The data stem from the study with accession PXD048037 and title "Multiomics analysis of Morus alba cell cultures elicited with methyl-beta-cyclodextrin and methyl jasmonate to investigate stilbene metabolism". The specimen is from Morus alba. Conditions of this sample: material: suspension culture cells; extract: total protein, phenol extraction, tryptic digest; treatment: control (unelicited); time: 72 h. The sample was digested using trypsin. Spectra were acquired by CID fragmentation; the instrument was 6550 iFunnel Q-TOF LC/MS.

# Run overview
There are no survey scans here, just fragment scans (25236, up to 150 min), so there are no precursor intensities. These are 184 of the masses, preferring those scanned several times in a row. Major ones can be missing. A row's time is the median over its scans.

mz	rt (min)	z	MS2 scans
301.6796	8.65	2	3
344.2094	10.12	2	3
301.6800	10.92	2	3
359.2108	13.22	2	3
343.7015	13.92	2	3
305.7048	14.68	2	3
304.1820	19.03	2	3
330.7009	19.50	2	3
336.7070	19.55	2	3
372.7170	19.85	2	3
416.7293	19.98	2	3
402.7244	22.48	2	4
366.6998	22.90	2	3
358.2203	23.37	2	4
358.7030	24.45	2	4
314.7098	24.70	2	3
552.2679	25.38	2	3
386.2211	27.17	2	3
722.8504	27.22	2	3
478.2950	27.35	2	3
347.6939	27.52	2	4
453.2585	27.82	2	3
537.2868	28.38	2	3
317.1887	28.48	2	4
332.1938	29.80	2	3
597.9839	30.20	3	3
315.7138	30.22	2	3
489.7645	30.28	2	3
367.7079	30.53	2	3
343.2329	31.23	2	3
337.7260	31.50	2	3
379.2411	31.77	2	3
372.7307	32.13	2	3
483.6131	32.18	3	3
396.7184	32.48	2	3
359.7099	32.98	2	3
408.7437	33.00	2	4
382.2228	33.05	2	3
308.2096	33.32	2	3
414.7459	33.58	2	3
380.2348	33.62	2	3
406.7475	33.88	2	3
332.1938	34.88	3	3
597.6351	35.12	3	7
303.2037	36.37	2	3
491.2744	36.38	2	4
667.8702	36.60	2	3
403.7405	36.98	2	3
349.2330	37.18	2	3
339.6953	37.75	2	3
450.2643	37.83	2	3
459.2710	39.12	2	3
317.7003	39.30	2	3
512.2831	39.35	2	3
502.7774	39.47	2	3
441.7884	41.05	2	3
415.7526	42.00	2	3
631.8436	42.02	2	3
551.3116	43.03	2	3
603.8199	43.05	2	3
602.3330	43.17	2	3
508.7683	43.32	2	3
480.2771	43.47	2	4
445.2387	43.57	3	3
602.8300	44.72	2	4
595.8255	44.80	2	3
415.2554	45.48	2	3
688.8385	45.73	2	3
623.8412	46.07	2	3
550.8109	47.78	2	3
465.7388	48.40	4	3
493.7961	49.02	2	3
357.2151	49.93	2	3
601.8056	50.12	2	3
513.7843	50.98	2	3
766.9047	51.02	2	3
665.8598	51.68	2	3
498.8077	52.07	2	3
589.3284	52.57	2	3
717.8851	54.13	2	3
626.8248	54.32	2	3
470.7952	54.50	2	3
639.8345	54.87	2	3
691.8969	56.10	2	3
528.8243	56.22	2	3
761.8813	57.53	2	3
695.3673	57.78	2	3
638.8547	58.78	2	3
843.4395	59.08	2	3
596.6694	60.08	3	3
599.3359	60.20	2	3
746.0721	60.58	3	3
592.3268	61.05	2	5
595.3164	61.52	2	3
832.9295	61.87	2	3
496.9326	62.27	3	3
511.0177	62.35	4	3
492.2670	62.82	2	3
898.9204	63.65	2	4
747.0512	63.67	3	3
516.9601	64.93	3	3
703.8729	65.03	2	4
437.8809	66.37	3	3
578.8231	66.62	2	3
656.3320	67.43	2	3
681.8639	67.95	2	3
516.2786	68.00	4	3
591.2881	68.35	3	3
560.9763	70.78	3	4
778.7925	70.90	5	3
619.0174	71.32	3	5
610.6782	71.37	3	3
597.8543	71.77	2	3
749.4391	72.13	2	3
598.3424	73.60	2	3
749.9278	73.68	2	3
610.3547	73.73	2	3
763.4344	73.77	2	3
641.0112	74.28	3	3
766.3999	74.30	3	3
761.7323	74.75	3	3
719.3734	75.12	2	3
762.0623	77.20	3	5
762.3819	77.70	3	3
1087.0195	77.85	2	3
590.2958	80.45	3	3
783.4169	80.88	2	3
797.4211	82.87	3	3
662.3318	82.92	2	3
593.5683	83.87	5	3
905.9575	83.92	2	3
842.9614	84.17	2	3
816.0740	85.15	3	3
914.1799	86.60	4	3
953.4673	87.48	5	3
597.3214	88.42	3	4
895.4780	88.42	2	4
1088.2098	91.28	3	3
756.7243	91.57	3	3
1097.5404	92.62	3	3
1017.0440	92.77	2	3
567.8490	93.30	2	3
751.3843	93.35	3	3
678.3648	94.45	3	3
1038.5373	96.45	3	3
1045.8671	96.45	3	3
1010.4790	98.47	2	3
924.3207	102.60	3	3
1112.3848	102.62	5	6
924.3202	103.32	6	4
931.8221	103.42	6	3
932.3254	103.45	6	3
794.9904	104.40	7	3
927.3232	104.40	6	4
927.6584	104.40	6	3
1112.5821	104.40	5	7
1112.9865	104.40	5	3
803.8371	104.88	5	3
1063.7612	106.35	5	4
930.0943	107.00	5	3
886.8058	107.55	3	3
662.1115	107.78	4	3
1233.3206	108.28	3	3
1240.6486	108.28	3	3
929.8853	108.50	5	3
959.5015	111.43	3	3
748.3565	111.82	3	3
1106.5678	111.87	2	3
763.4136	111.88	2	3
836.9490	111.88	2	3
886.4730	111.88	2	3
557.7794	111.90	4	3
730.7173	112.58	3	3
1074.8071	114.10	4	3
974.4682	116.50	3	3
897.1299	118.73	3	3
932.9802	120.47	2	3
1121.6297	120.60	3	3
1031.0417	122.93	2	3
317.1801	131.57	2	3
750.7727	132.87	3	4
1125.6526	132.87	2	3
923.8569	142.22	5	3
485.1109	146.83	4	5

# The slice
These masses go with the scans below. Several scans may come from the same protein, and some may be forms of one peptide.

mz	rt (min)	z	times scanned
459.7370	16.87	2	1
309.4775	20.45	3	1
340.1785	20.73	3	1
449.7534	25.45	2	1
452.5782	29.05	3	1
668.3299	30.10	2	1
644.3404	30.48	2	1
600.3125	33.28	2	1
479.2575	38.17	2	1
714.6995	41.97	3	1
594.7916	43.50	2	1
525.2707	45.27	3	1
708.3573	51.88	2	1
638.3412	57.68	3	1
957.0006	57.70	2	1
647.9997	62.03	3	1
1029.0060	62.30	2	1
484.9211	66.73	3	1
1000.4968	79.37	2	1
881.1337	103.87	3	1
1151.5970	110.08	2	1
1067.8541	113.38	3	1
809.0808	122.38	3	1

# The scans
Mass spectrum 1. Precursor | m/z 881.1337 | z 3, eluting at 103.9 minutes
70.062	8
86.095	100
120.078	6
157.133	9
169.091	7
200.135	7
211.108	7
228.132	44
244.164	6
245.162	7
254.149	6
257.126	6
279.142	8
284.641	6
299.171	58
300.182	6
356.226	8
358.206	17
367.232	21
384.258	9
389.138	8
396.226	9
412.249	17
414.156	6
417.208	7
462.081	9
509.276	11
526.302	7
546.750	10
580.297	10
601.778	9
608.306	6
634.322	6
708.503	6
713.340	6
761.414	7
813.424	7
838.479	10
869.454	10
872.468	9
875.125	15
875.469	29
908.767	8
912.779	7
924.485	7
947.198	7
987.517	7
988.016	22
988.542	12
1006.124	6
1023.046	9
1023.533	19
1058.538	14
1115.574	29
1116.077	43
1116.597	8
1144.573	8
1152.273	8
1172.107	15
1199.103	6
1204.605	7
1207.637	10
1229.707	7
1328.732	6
Matches:
  INAINAATEAAC[Carbamidomethyl]LVLSVDETVKNPK (confidence 0.90)
Source protein: T-complex protein 1 subunit eta (L484_018697, W9S7B2, Morus notabilis)
Peak annotations:
- 86.095: imm(L/I)
- 211.108: b2-NH3
- 228.132: b2
- 244.164: y2
- 257.126: NAA internal
- 299.171: b3
- 358.206: y3
- 384.258: a4
- 412.249: b4
- 509.276: b5-NH3
- 526.302: b5
- 872.468: y16++
- 875.125: prec-H2O+++
- 875.469: prec-NH3+++
- 987.517: y18++
- 1023.046: y19++
- 1058.538: y20++
- 1115.574: y21++
- 1116.077: y21++ M+1
- 1116.597: y10
- 1172.107: y22++
- 1199.103: y23-NH3++
- 1207.637: y23++
- 1328.732: y12

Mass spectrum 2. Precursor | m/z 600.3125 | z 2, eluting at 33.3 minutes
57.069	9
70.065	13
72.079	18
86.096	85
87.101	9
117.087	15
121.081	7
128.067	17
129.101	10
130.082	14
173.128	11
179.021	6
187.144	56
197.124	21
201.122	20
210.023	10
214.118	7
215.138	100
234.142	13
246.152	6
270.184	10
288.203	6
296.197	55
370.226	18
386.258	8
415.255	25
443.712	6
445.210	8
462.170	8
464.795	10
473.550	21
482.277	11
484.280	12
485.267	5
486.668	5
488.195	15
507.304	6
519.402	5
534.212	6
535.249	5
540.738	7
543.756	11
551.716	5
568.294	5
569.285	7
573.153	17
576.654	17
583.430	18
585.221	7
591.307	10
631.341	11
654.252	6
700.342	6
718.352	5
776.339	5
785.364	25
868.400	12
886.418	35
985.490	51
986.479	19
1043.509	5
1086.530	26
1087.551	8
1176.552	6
Matches:
  ITVTSESTFSK (confidence 0.99)
Source protein: Large ribosomal subunit protein eL22 (L484_000548, W9QTY3, Morus notabilis)
Peak annotations:
- 72.079: imm(V)
- 86.096: imm(L/I)
- 129.101: y1-H2O
- 173.128: TV-CO internal
- 187.144: a2
- 201.122: TV internal
- 215.138: b2
- 234.142: y2
- 296.197: b3-H2O
- 415.255: b4
- 443.712: y8++
- 484.280: b5-H2O
- 535.249: y10-NH3++
- 569.285: y5
- 591.307: prec-H2O++
- 631.341: b6
- 700.342: b7-H2O
- 718.352: b7
- 785.364: y7
- 868.400: y8-H2O
- 886.418: y8
- 985.490: y9
- 1086.530: y10

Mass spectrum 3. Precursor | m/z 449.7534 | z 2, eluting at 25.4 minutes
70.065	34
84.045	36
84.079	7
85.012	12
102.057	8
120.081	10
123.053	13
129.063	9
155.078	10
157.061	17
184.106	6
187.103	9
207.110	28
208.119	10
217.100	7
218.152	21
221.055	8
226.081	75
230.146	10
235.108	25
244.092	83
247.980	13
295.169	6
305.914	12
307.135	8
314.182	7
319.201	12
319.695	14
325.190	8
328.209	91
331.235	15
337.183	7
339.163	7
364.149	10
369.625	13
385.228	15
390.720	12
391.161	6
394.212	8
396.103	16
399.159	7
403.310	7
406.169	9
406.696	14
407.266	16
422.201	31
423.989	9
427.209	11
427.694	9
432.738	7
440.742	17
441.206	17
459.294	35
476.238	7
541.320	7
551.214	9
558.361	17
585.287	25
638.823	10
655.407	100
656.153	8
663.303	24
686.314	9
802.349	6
Matches:
  ENPVQLAK (confidence 0.99)
Source protein: Putative transcription factor PosF21 (L484_019401, W9SFG5, Morus notabilis)
Peak annotations:
- 70.065: imm(P)
- 84.045: imm(E-H2O)
- 84.079: imm(K-NH3)
- 102.057: a1
- 218.152: y2
- 226.081: b2-H2O
- 230.146: y4++
- 244.092: b2
- 319.695: y6-NH3++
- 328.209: y6++
- 331.235: y3
- 385.228: y7++
- 422.201: b4-H2O
- 440.742: prec-H2O++
- 459.294: y4
- 558.361: y5
- 655.407: y6

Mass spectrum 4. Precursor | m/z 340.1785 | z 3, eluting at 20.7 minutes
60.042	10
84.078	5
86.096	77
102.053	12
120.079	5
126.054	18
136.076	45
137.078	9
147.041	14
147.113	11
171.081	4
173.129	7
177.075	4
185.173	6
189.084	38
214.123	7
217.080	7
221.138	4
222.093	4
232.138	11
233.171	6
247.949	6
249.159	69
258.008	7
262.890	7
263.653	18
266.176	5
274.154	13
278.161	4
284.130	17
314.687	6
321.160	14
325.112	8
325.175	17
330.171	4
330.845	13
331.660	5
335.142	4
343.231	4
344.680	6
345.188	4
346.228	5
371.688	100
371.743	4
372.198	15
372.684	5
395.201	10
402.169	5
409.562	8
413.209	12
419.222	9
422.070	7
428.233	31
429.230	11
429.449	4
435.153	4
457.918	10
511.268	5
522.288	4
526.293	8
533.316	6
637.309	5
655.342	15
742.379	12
Matches:
  YISELEHK (confidence 0.99)
Source protein: Putative transcription factor PosF21 (L484_019401, W9SFG5, Morus notabilis)
Peak annotations:
- 86.096: imm(L/I)
- 136.076: imm(Y)
- 137.078: imm(Y) M+1
- 147.113: y1
- 217.080: SE internal
- 249.159: a2
- 263.653: y4++
- 371.688: y6++
- 395.201: y3-H2O
- 413.209: y3
- 419.222: y7-H2O++
- 428.233: y7++
- 526.293: y4
- 655.342: y5
- 742.379: y6

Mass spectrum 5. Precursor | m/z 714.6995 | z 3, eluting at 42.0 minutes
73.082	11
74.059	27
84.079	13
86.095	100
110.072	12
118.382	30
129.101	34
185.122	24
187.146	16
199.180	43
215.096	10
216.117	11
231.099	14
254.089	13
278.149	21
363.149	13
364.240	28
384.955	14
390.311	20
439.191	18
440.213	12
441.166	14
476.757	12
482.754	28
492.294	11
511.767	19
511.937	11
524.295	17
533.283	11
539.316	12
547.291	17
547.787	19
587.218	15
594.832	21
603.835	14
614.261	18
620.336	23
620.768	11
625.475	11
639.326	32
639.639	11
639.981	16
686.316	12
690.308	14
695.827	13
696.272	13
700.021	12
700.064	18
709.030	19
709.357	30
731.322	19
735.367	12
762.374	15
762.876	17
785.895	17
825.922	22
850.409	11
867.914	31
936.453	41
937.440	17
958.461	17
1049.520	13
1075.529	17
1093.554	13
Matches:
  LIHDDKGNVTISNDGATIMK (confidence 0.90)
Source protein: T-complex protein 1 subunit eta (L484_018697, W9S7B2, Morus notabilis)
Peak annotations:
- 74.059: y1++
- 86.095: imm(L/I)
- 110.072: imm(H)
- 129.101: y1-H2O
- 199.180: a2
- 278.149: y2
- 364.240: b3
- 492.294: y4
- 547.291: b10++
- 547.787: b10++ M+1
- 594.832: b11-H2O++
- 603.835: b11++
- 620.336: y6
- 709.030: prec-NH3+++
- 735.367: y7
- 762.374: b7-NH3
- 825.922: b16++
- 867.914: b17-NH3++
- 936.453: y9
- 958.461: y18++
- 1049.520: y10
- 1093.554: b10

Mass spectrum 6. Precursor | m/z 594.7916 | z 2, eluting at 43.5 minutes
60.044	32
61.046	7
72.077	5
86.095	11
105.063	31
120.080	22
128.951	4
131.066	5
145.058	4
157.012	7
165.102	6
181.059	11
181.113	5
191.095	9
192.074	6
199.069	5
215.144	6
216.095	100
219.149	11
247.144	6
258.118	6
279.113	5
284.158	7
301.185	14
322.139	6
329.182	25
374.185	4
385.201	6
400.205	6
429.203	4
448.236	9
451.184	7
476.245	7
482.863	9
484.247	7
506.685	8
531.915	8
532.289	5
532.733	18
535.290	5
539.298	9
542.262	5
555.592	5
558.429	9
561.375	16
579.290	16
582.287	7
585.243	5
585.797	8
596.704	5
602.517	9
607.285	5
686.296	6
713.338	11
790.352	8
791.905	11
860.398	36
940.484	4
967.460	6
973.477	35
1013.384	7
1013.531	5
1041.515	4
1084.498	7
Matches:
  SQLFMNSYAK (confidence 0.90)
Source protein: T-complex protein 1 subunit eta (L484_018697, W9S7B2, Morus notabilis)
Peak annotations:
- 60.044: a1
- 61.046: a1 M+1
- 86.095: imm(L/I)
- 120.080: imm(F)
- 199.069: b2-NH3
- 216.095: b2
- 301.185: a3
- 322.139: SYA internal
- 329.182: b3
- 476.245: b4
- 542.262: y9-H2O++
- 579.290: a5
- 582.287: y5
- 607.285: b5
- 713.338: y6
- 790.352: b7-H2O
- 860.398: y7
- 973.477: y8
- 1084.498: y9-NH3

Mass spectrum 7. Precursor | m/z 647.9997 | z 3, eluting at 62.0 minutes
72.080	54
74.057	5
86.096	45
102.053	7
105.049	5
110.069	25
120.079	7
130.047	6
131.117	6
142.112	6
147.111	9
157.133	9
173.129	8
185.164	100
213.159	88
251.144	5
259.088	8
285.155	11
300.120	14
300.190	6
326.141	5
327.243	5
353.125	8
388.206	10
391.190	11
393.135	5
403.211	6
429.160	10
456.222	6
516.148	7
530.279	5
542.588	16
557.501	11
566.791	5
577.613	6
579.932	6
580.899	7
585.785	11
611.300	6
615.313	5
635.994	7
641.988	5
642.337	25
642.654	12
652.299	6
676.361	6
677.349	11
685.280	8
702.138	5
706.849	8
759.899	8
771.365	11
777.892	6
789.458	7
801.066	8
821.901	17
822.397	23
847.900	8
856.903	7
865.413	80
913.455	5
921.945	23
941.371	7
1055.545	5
Matches:
  VLSTEEIDEHLTAISER (confidence 0.99)
Source protein: Proteasome subunit alpha type-6 (L484_008166, W9SHH6, Morus notabilis)
Peak annotations:
- 72.080: imm(V)
- 86.096: imm(L/I)
- 110.069: imm(H)
- 185.164: a2
- 213.159: b2
- 300.190: b3
- 391.190: y3
- 530.279: b5
- 585.785: y10++
- 641.988: prec-H2O+++
- 642.337: y11++
- 676.361: y6
- 706.849: y12++
- 771.365: y13++
- 789.458: y7
- 821.901: y14++
- 822.397: y14++ M+1
- 856.903: y15-NH3++
- 865.413: y15++
- 913.455: y16-NH3++
- 921.945: y16++
- 1055.545: y9

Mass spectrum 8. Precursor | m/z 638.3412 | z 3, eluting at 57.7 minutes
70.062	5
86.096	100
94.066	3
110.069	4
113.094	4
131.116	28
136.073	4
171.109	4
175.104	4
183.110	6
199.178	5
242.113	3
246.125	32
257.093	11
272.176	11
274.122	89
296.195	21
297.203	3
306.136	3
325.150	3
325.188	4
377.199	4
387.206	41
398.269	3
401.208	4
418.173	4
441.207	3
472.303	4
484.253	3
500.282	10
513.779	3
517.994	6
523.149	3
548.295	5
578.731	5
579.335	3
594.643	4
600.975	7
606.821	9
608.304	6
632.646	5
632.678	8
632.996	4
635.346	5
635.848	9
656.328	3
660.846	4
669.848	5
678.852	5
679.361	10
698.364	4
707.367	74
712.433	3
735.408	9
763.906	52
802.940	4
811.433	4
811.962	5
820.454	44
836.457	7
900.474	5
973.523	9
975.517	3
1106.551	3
Matches:
  LC[Carbamidomethyl]IIGSGPAAHTAAIYAAR (confidence 0.99)
Source protein: Thioredoxin reductase 2 (L484_007054, W9RKP0, Morus notabilis)
Peak annotations:
- 86.096: imm(L/I)
- 110.069: imm(H)
- 136.073: imm(Y)
- 242.113: SGP internal
- 246.125: a2
- 274.122: b2
- 387.206: b3
- 500.282: b4
- 513.779: y10-H2O++
- 606.821: y12++
- 635.346: y13++
- 660.846: b14++
- 669.848: y14-H2O++
- 678.852: y14++
- 698.364: y15-H2O++
- 707.367: y15++
- 735.408: y7
- 763.906: y16++
- 811.433: y17-H2O++
- 820.454: y17++
- 836.457: y8
- 900.474: y18++
- 973.523: y9

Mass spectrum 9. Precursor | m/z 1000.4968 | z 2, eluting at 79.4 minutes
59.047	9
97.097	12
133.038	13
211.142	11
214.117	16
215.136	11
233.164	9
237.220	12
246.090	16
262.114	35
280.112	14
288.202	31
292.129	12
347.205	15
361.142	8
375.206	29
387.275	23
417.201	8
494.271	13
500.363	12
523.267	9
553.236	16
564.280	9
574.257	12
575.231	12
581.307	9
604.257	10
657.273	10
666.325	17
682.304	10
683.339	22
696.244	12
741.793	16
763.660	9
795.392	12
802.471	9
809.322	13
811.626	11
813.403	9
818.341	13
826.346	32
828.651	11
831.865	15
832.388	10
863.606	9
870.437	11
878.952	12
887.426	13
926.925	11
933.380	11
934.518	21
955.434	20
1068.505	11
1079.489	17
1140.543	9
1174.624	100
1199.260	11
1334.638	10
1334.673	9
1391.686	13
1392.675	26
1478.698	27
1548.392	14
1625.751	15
Matches:
  FNIFSGC[Carbamidomethyl]PSGC[Carbamidomethyl]TATIVLR (confidence 0.99)
Source protein: T-complex protein 1 subunit eta (L484_018697, W9S7B2, Morus notabilis)
Peak annotations:
- 262.114: b2
- 288.202: y2
- 292.129: FSG internal
- 347.205: a3
- 375.206: b3
- 387.275: y3
- 500.363: y4
- 666.325: b6
- 809.322: b7-NH3
- 813.403: y15++
- 826.346: b7
- 1174.624: y11
- 1334.673: y12
- 1391.686: y13
- 1478.698: y14
- 1625.751: y15

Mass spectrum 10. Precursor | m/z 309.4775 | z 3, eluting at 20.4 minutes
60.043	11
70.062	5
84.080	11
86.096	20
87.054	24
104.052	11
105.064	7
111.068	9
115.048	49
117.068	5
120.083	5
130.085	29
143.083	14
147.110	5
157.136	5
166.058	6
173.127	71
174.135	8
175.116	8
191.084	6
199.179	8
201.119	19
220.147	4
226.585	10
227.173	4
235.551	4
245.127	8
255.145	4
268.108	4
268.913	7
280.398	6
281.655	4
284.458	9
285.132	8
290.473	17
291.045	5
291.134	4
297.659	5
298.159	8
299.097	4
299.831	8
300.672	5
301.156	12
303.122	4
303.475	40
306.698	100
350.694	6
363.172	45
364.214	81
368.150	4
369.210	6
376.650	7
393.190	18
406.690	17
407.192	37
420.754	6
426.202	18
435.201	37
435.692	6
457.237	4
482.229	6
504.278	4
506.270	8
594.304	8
Matches:
  GGSMHFYK (confidence 0.95)
Source protein: Pyruvate dehydrogenase E1 component subunit alpha (L484_027852, W9RNK6, Morus notabilis)
Peak annotations:
- 84.080: imm(K-NH3)
- 87.054: a2
- 104.052: imm(M)
- 115.048: b2
- 120.083: imm(F)
- 130.085: y1-NH3
- 226.585: b5-H2O++
- 297.659: y4++
- 303.475: prec-H2O+++
- 363.172: y5++
- 406.690: y6++
- 426.202: y7-H2O++
- 435.201: y7++
- 457.237: y3
- 594.304: y4

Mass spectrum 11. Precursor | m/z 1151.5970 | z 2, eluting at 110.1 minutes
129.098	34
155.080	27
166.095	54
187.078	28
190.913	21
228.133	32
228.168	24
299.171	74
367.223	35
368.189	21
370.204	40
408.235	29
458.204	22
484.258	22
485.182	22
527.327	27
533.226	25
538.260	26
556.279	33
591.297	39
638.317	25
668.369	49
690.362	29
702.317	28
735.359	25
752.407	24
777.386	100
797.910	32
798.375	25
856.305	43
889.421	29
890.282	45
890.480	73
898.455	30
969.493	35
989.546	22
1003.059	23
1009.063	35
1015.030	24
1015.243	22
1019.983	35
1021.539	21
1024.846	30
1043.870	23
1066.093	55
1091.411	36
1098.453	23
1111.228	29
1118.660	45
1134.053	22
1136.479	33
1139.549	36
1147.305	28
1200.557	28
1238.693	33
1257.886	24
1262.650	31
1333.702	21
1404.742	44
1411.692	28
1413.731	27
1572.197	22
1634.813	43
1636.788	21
Against scan 1, the neutral mass is about 339.20 Da lighter. The peaks in common include that scan's b2 and b3. Moved by the same mass: that scan's y10 to 777.386 (y7 here), y12 to 989.546 (y9 here).
Matches:
  INAINAATEAAC[Carbamidomethyl]LVLSVDETVK (confidence 0.99)
Source protein: T-complex protein 1 subunit eta (L484_018697, W9S7B2, Morus notabilis)
Peak annotations:
- 228.133: b2
- 228.168: y2-H2O
- 299.171: b3
- 370.204: AINA internal
- 591.297: y5
- 668.369: b7
- 690.362: y6
- 777.386: y7
- 890.480: y8
- 898.455: b9
- 969.493: b10
- 989.546: y9
- 1200.557: b12
- 1262.650: y11
- 1333.702: y12
- 1404.742: y13
- 1634.813: y15

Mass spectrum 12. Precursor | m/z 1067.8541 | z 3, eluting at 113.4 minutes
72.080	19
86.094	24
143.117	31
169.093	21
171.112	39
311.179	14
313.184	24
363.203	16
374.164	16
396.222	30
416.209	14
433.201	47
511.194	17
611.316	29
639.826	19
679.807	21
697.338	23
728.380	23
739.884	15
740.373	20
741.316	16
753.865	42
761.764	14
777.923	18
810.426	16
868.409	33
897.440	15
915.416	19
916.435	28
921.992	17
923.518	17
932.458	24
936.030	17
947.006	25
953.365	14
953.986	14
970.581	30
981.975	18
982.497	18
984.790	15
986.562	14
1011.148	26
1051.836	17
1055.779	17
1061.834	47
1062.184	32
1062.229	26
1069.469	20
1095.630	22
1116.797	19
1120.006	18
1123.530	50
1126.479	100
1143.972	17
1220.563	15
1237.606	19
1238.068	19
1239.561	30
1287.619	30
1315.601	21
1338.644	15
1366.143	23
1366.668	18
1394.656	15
Matches:
  VAAATGGTVQTSVNNIIDEVLGTC[Carbamidomethyl]EVFEER plus a sodium ion in place of a proton (+21.982 Da), site not determined (confidence 0.40)
Source protein: T-complex protein 1 subunit eta (L484_018697, W9S7B2, Morus notabilis), if the peptide is right
Peak annotations:
- 72.080: imm(V)
- 86.094: imm(L/I)
- 143.117: a2
- 171.112: b2
- 313.184: b4
- 396.222: b5-H2O
- 416.209: VQTS internal
- 433.201: y3
- 611.316: b8-H2O
- 728.380: b9
- 1011.148: y28+++
- 1061.834: prec-H2O+++
- 1062.184: prec-NH3+++
- 1069.469: y8
- 1126.479: y9
- 1239.561: y10
- 1338.644: y11
- 1366.143: y24++
- 1394.656: y25++

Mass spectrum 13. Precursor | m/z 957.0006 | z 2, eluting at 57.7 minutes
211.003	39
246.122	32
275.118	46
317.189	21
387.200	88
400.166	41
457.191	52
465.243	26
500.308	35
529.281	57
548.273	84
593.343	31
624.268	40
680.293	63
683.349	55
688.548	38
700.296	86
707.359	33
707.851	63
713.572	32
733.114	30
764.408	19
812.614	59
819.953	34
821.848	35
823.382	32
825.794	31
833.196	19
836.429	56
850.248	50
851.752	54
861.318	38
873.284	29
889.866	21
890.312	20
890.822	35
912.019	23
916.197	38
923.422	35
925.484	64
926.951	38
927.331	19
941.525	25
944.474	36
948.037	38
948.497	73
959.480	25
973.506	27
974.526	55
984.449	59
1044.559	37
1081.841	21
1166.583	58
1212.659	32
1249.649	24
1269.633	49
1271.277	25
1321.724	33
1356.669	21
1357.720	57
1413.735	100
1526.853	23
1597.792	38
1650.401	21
The same neutral mass as scan 8, in a different charge state and at about the same time. Shared peaks include scan 8's b3, y9 and y15++.
Matches:
  LC[Carbamidomethyl]IIGSGPAAHTAAIYAAR (confidence 0.90)
Source protein: Thioredoxin reductase 2 (L484_007054, W9RKP0, Morus notabilis)
Peak annotations:
- 317.189: y3
- 387.200: b3
- 593.343: y5
- 683.349: b7-H2O
- 707.359: y15++
- 948.497: prec-NH3++
- 973.506: y9
- 1044.559: y10
- 1212.659: y12
- 1249.649: b13
- 1413.735: y15

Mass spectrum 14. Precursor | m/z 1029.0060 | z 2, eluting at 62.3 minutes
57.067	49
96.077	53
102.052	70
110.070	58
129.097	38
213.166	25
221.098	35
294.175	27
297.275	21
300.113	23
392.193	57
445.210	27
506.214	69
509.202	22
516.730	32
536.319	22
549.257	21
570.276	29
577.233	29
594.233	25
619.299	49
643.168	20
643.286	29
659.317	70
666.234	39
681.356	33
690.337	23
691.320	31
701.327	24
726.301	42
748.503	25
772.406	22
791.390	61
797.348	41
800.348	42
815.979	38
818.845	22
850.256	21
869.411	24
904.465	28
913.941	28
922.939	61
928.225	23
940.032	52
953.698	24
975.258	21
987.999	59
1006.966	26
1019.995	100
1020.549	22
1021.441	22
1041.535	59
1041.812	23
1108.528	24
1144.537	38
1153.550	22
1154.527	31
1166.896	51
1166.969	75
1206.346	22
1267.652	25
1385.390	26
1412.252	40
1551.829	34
Relative to scan 7, the neutral mass is about 115.02 Da heavier. Moved by the same mass, divided by the ion's charge: scan 7's y3 to 506.214 (y4 here), y6 to 791.390 (y7 here), y7 to 904.465 (y8 here), y15++ to 922.939 (y16++ here).
Matches:
  VLSTEEIDEHLTAISERD (confidence 0.99)
Source protein: Proteasome subunit alpha type-6 (L484_008166, W9SHH6, Morus notabilis)
Peak annotations:
- 110.070: imm(H)
- 506.214: y4
- 619.299: y5
- 659.317: b6
- 690.337: y6
- 691.320: y12-NH3++
- 772.406: b7
- 791.390: y7
- 869.411: b8-H2O
- 904.465: y8
- 913.941: y16-H2O++
- 922.939: y16++
- 1019.995: prec-H2O++
- 1041.535: y9
- 1153.550: b10

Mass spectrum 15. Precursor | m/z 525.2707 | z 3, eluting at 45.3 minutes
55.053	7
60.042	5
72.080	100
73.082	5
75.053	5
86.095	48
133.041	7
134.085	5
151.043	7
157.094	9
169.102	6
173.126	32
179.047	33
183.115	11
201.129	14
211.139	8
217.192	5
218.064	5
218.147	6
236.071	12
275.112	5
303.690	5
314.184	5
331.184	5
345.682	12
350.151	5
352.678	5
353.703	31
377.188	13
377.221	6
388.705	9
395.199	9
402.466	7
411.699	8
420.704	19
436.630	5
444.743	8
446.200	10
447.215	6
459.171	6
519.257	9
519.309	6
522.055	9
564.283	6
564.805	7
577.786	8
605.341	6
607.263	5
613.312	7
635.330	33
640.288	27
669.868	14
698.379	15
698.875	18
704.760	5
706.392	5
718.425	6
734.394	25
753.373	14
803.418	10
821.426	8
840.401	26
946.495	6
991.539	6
Matches: no confident match

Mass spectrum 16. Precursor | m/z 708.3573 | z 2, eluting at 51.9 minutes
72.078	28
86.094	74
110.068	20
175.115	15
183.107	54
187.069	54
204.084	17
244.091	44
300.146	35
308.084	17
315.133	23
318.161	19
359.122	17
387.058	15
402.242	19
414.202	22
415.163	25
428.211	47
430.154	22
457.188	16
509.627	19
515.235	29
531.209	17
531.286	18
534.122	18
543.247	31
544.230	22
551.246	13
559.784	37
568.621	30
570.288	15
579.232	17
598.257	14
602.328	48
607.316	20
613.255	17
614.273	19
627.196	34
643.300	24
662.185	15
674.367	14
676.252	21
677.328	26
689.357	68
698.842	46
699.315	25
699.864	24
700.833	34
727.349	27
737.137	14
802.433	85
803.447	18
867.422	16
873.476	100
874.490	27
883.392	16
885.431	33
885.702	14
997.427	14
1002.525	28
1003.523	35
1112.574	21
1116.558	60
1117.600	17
Matches:
  DALNEALSAEVQR (confidence 0.99)
Source protein: Putative transcription factor PosF21 (L484_019401, W9SFG5, Morus notabilis)
Peak annotations:
- 72.078: imm(V)
- 86.094: imm(L/I)
- 187.069: b2
- 244.091: NE internal
- 402.242: y3
- 414.202: b4
- 428.211: ALNE internal
- 531.286: y4
- 543.247: b5
- 602.328: y5
- 614.273: b6
- 689.357: y6
- 727.349: b7
- 802.433: y7
- 867.422: b9-H2O
- 873.476: y8
- 885.431: b9
- 997.427: b10-NH3
- 1002.525: y9
- 1003.523: y9 M+1
- 1116.558: y10

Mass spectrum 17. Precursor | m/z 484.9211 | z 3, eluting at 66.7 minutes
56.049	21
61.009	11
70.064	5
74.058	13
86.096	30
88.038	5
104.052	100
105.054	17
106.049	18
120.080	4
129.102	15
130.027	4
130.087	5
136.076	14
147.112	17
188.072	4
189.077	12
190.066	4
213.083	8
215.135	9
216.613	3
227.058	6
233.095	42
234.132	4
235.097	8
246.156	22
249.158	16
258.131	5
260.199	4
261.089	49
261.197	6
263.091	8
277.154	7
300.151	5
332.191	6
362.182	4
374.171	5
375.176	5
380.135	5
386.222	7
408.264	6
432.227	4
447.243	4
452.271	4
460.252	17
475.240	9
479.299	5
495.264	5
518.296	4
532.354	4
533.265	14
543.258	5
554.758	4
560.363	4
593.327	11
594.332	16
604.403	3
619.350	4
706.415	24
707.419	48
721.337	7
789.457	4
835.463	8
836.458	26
Matches:
  YLGLLATGMTADAR (confidence 0.90)
Source protein: Proteasome subunit alpha type-6 (L484_008166, W9SHH6, Morus notabilis)
Peak annotations:
- 86.096: imm(L/I)
- 88.038: imm(D)
- 104.052: imm(M)
- 105.054: imm(M) M+1
- 136.076: imm(Y)
- 216.613: y4++
- 246.156: y2
- 249.158: a2
- 258.131: y5-H2O++
- 277.154: b2
- 432.227: y4
- 533.265: y5
- 721.337: y7
- 789.457: b8

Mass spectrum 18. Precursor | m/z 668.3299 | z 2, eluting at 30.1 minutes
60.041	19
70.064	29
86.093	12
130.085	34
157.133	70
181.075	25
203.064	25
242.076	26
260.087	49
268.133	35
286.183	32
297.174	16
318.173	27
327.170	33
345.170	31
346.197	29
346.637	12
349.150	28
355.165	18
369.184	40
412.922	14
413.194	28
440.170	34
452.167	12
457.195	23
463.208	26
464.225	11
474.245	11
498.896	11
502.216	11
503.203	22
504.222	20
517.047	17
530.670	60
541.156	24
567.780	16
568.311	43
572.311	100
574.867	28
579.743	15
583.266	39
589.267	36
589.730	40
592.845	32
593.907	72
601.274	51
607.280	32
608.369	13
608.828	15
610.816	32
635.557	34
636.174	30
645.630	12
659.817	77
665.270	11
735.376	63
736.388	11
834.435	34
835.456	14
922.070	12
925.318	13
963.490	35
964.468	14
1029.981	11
Matches:
  DSGLEVYGPDRK (confidence 0.99)
Source protein: Pyruvate dehydrogenase E1 component subunit alpha (L484_027852, W9RNK6, Morus notabilis)
Peak annotations:
- 70.064: imm(P)
- 130.085: y1-NH3
- 203.064: b2
- 242.076: b3-H2O
- 260.087: b3
- 286.183: y2-NH3
- 355.165: b4-H2O
- 369.184: PDR internal
- 502.216: b5
- 572.311: y5
- 583.266: b6-H2O
- 601.274: b6
- 610.816: y11++
- 659.817: prec-NH3++
- 735.376: y6
- 834.435: y7
- 963.490: y8

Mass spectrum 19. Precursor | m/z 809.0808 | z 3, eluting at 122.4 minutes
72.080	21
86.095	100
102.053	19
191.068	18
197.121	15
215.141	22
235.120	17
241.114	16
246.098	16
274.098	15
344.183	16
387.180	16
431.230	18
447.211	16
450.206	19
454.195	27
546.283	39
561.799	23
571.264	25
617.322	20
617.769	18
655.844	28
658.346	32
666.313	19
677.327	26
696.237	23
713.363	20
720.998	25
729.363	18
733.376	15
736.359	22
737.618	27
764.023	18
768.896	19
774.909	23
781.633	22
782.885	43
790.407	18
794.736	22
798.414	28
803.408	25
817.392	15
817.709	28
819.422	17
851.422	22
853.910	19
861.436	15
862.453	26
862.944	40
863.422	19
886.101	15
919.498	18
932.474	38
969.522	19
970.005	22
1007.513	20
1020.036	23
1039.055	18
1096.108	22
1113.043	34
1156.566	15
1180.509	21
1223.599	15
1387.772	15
Matches: no reliable match

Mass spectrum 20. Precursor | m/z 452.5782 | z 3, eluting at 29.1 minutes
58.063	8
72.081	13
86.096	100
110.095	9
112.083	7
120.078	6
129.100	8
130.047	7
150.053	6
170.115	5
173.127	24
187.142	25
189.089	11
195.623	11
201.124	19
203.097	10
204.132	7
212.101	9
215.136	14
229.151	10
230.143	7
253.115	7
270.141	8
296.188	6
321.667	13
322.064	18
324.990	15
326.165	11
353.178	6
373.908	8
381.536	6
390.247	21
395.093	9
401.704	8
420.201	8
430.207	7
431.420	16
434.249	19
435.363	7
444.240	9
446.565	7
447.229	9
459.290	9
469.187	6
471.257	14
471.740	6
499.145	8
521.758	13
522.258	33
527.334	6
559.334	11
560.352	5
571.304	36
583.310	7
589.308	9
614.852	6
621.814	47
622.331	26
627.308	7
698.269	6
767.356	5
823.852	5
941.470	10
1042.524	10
Against scan 2, the neutral mass is about 156.10 Da heavier. Shared peaks include scan 2's b2. Shifted by that mass, divided by the ion's charge: that scan's y2 to 390.247 (y3 here), y7 to 941.470 (y8 here), y8 to 1042.524 (y9 here), y8++ to 521.758 (y9++ here).
Matches:
  ITVTSESTFSKR (confidence 0.90)
Source protein: Large ribosomal subunit protein eL22 (L484_000548, W9QTY3, Morus notabilis)
Peak annotations:
- 72.081: imm(V)
- 86.096: imm(L/I)
- 187.142: a2
- 195.623: y3++
- 215.136: b2
- 390.247: y3
- 446.565: prec-H2O+++
- 521.758: y9++
- 571.304: y10++
- 621.814: y11++
- 941.470: y8
- 1042.524: y9

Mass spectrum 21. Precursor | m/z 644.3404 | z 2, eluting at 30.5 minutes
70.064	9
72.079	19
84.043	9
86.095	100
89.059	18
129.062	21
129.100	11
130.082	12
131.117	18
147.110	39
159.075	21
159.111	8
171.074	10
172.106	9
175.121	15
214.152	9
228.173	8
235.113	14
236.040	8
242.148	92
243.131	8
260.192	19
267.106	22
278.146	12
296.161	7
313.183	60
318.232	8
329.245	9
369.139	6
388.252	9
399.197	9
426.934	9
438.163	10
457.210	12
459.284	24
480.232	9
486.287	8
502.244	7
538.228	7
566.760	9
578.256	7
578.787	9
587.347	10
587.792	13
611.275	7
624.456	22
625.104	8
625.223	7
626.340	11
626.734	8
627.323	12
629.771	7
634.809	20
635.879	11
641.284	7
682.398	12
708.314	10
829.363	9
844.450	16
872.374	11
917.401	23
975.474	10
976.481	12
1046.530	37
Matches:
  LQAMEQQAQLK (confidence 0.99)
Source protein: Putative transcription factor PosF21 (L484_019401, W9SFG5, Morus notabilis)
Peak annotations:
- 84.043: imm(E-H2O)
- 86.095: imm(L/I)
- 129.100: y1-H2O
- 147.110: y1
- 214.152: a2
- 242.148: b2
- 260.192: y2
- 296.161: b3-NH3
- 313.183: b3
- 388.252: y3
- 459.284: y4
- 578.787: y10-H2O++
- 587.347: y5
- 587.792: y10++
- 829.363: b7
- 844.450: y7
- 975.474: y8
- 976.481: y8 M+1
- 1046.530: y9

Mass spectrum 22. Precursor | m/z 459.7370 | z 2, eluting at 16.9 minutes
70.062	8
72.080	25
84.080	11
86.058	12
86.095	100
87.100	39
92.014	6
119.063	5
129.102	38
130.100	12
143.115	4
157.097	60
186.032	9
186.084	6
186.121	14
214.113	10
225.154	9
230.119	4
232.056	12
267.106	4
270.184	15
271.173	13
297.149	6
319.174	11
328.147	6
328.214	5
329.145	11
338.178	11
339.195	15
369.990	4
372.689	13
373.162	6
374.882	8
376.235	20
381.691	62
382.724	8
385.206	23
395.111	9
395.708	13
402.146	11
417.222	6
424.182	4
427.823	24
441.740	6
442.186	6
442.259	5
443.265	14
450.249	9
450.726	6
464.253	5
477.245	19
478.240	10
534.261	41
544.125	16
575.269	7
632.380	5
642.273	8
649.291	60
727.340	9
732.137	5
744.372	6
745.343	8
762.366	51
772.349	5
Matches:
  GVLDGSASGR (confidence 0.98)
Source protein: Putative transcription factor PosF21 (L484_019401, W9SFG5, Morus notabilis)
Peak annotations:
- 72.080: imm(V)
- 86.095: imm(L/I)
- 129.102: a2
- 157.097: b2
- 230.119: y5-H2O++
- 270.184: b3
- 319.174: y3
- 372.689: y8-H2O++
- 381.691: y8++
- 385.206: b4
- 450.726: prec-H2O++
- 477.245: y5
- 534.261: y6
- 649.291: y7
- 744.372: y8-H2O
- 745.343: y8-NH3
- 762.366: y8

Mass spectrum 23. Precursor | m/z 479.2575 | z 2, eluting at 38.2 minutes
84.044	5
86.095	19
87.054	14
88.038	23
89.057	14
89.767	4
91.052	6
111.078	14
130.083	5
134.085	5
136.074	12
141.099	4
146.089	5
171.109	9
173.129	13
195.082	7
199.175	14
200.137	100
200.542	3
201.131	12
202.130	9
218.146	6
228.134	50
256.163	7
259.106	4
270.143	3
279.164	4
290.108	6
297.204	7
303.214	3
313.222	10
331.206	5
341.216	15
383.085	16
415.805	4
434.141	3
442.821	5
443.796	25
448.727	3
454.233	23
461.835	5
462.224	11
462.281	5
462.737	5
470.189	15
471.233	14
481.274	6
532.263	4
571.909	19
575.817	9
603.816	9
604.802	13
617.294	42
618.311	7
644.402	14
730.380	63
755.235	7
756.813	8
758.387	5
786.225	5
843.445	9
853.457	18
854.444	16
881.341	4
Matches:
  NLLYSGYK (confidence 0.95)
Source protein: Acid phosphatase 1 (L484_006982, W9S6E0, Morus notabilis)
Peak annotations:
- 86.095: imm(L/I)
- 87.054: a1
- 136.074: imm(Y)
- 200.137: a2
- 228.134: b2
- 313.222: a3
- 341.216: b3
- 454.233: y4
- 617.294: y5
- 730.380: y6
- 843.445: y7

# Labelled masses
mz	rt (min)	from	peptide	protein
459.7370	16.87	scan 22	GVLDGSASGR	Putative transcription factor PosF21 (W9SFG5)
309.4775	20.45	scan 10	GGSMHFYK	Pyruvate dehydrogenase E1 component subunit alpha (W9RNK6)
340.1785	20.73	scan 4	YISELEHK	Putative transcription factor PosF21 (W9SFG5)
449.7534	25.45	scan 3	ENPVQLAK	Putative transcription factor PosF21 (W9SFG5)
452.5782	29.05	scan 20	ITVTSESTFSKR	Large ribosomal subunit protein eL22 (W9QTY3)
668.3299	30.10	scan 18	DSGLEVYGPDRK	Pyruvate dehydrogenase E1 component subunit alpha (W9RNK6)
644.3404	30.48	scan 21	LQAMEQQAQLK	Putative transcription factor PosF21 (W9SFG5)
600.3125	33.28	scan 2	ITVTSESTFSK	Large ribosomal subunit protein eL22 (W9QTY3)
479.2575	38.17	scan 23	NLLYSGYK	Acid phosphatase 1 (W9S6E0)
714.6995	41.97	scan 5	LIHDDKGNVTISNDGATIMK	T-complex protein 1 subunit eta (W9S7B2)
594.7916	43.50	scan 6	SQLFMNSYAK	T-complex protein 1 subunit eta (W9S7B2)
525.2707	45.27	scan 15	no label	-
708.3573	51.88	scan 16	DALNEALSAEVQR	Putative transcription factor PosF21 (W9SFG5)
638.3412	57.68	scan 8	LC[Carbamidomethyl]IIGSGPAAHTAAIYAAR	Thioredoxin reductase 2 (W9RKP0)
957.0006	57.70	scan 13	LC[Carbamidomethyl]IIGSGPAAHTAAIYAAR	Thioredoxin reductase 2 (W9RKP0)
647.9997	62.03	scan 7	VLSTEEIDEHLTAISER	Proteasome subunit alpha type-6 (W9SHH6)
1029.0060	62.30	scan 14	VLSTEEIDEHLTAISERD	Proteasome subunit alpha type-6 (W9SHH6)
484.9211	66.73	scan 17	YLGLLATGMTADAR	Proteasome subunit alpha type-6 (W9SHH6)
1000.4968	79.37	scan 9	FNIFSGC[Carbamidomethyl]PSGC[Carbamidomethyl]TATIVLR	T-complex protein 1 subunit eta (W9S7B2)
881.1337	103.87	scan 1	INAINAATEAAC[Carbamidomethyl]LVLSVDETVKNPK	T-complex protein 1 subunit eta (W9S7B2)
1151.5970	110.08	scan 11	INAINAATEAAC[Carbamidomethyl]LVLSVDETVK	T-complex protein 1 subunit eta (W9S7B2)
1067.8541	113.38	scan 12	VAAATGGTVQTSVNNIIDEVLGTC[Carbamidomethyl]EVFEER, carrying a sodium ion in place of a proton (+21.982 Da) at an undetermined site (only a guess)	T-complex protein 1 subunit eta (W9S7B2), if the peptide is right
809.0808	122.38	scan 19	no label	-

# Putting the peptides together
- Scans 1, 5, 6, 9 and 11: 5 peptides of T-complex protein 1 subunit eta (L484_018697, W9S7B2, Morus notabilis). These scans cover residues 51-70, 435-452, 508-517 and 580-604 of its 636 residues. Scan 12 may belong here too.
- Scans 2 and 20: 2 peptides of Large ribosomal subunit protein eL22 (L484_000548, W9QTY3, Morus notabilis). These scans cover residues 66-77 of its 124 residues.
- Scans 3, 4, 16, 21 and 22: 5 peptides of Putative transcription factor PosF21 (L484_019401, W9SFG5, Morus notabilis). These scans cover residues 186-203, 399-406 and 442-465 of its 546 residues.
- Scans 7, 14 and 17: 3 peptides of Proteasome subunit alpha type-6 (L484_008166, W9SHH6, Morus notabilis). These scans cover residues 128-141 and 282-299 of its 299 residues.
- Scans 10 and 18: 2 peptides of Pyruvate dehydrogenase E1 component subunit alpha (L484_027852, W9RNK6, Morus notabilis). These scans cover residues 83-90 and 306-317 of its 324 residues.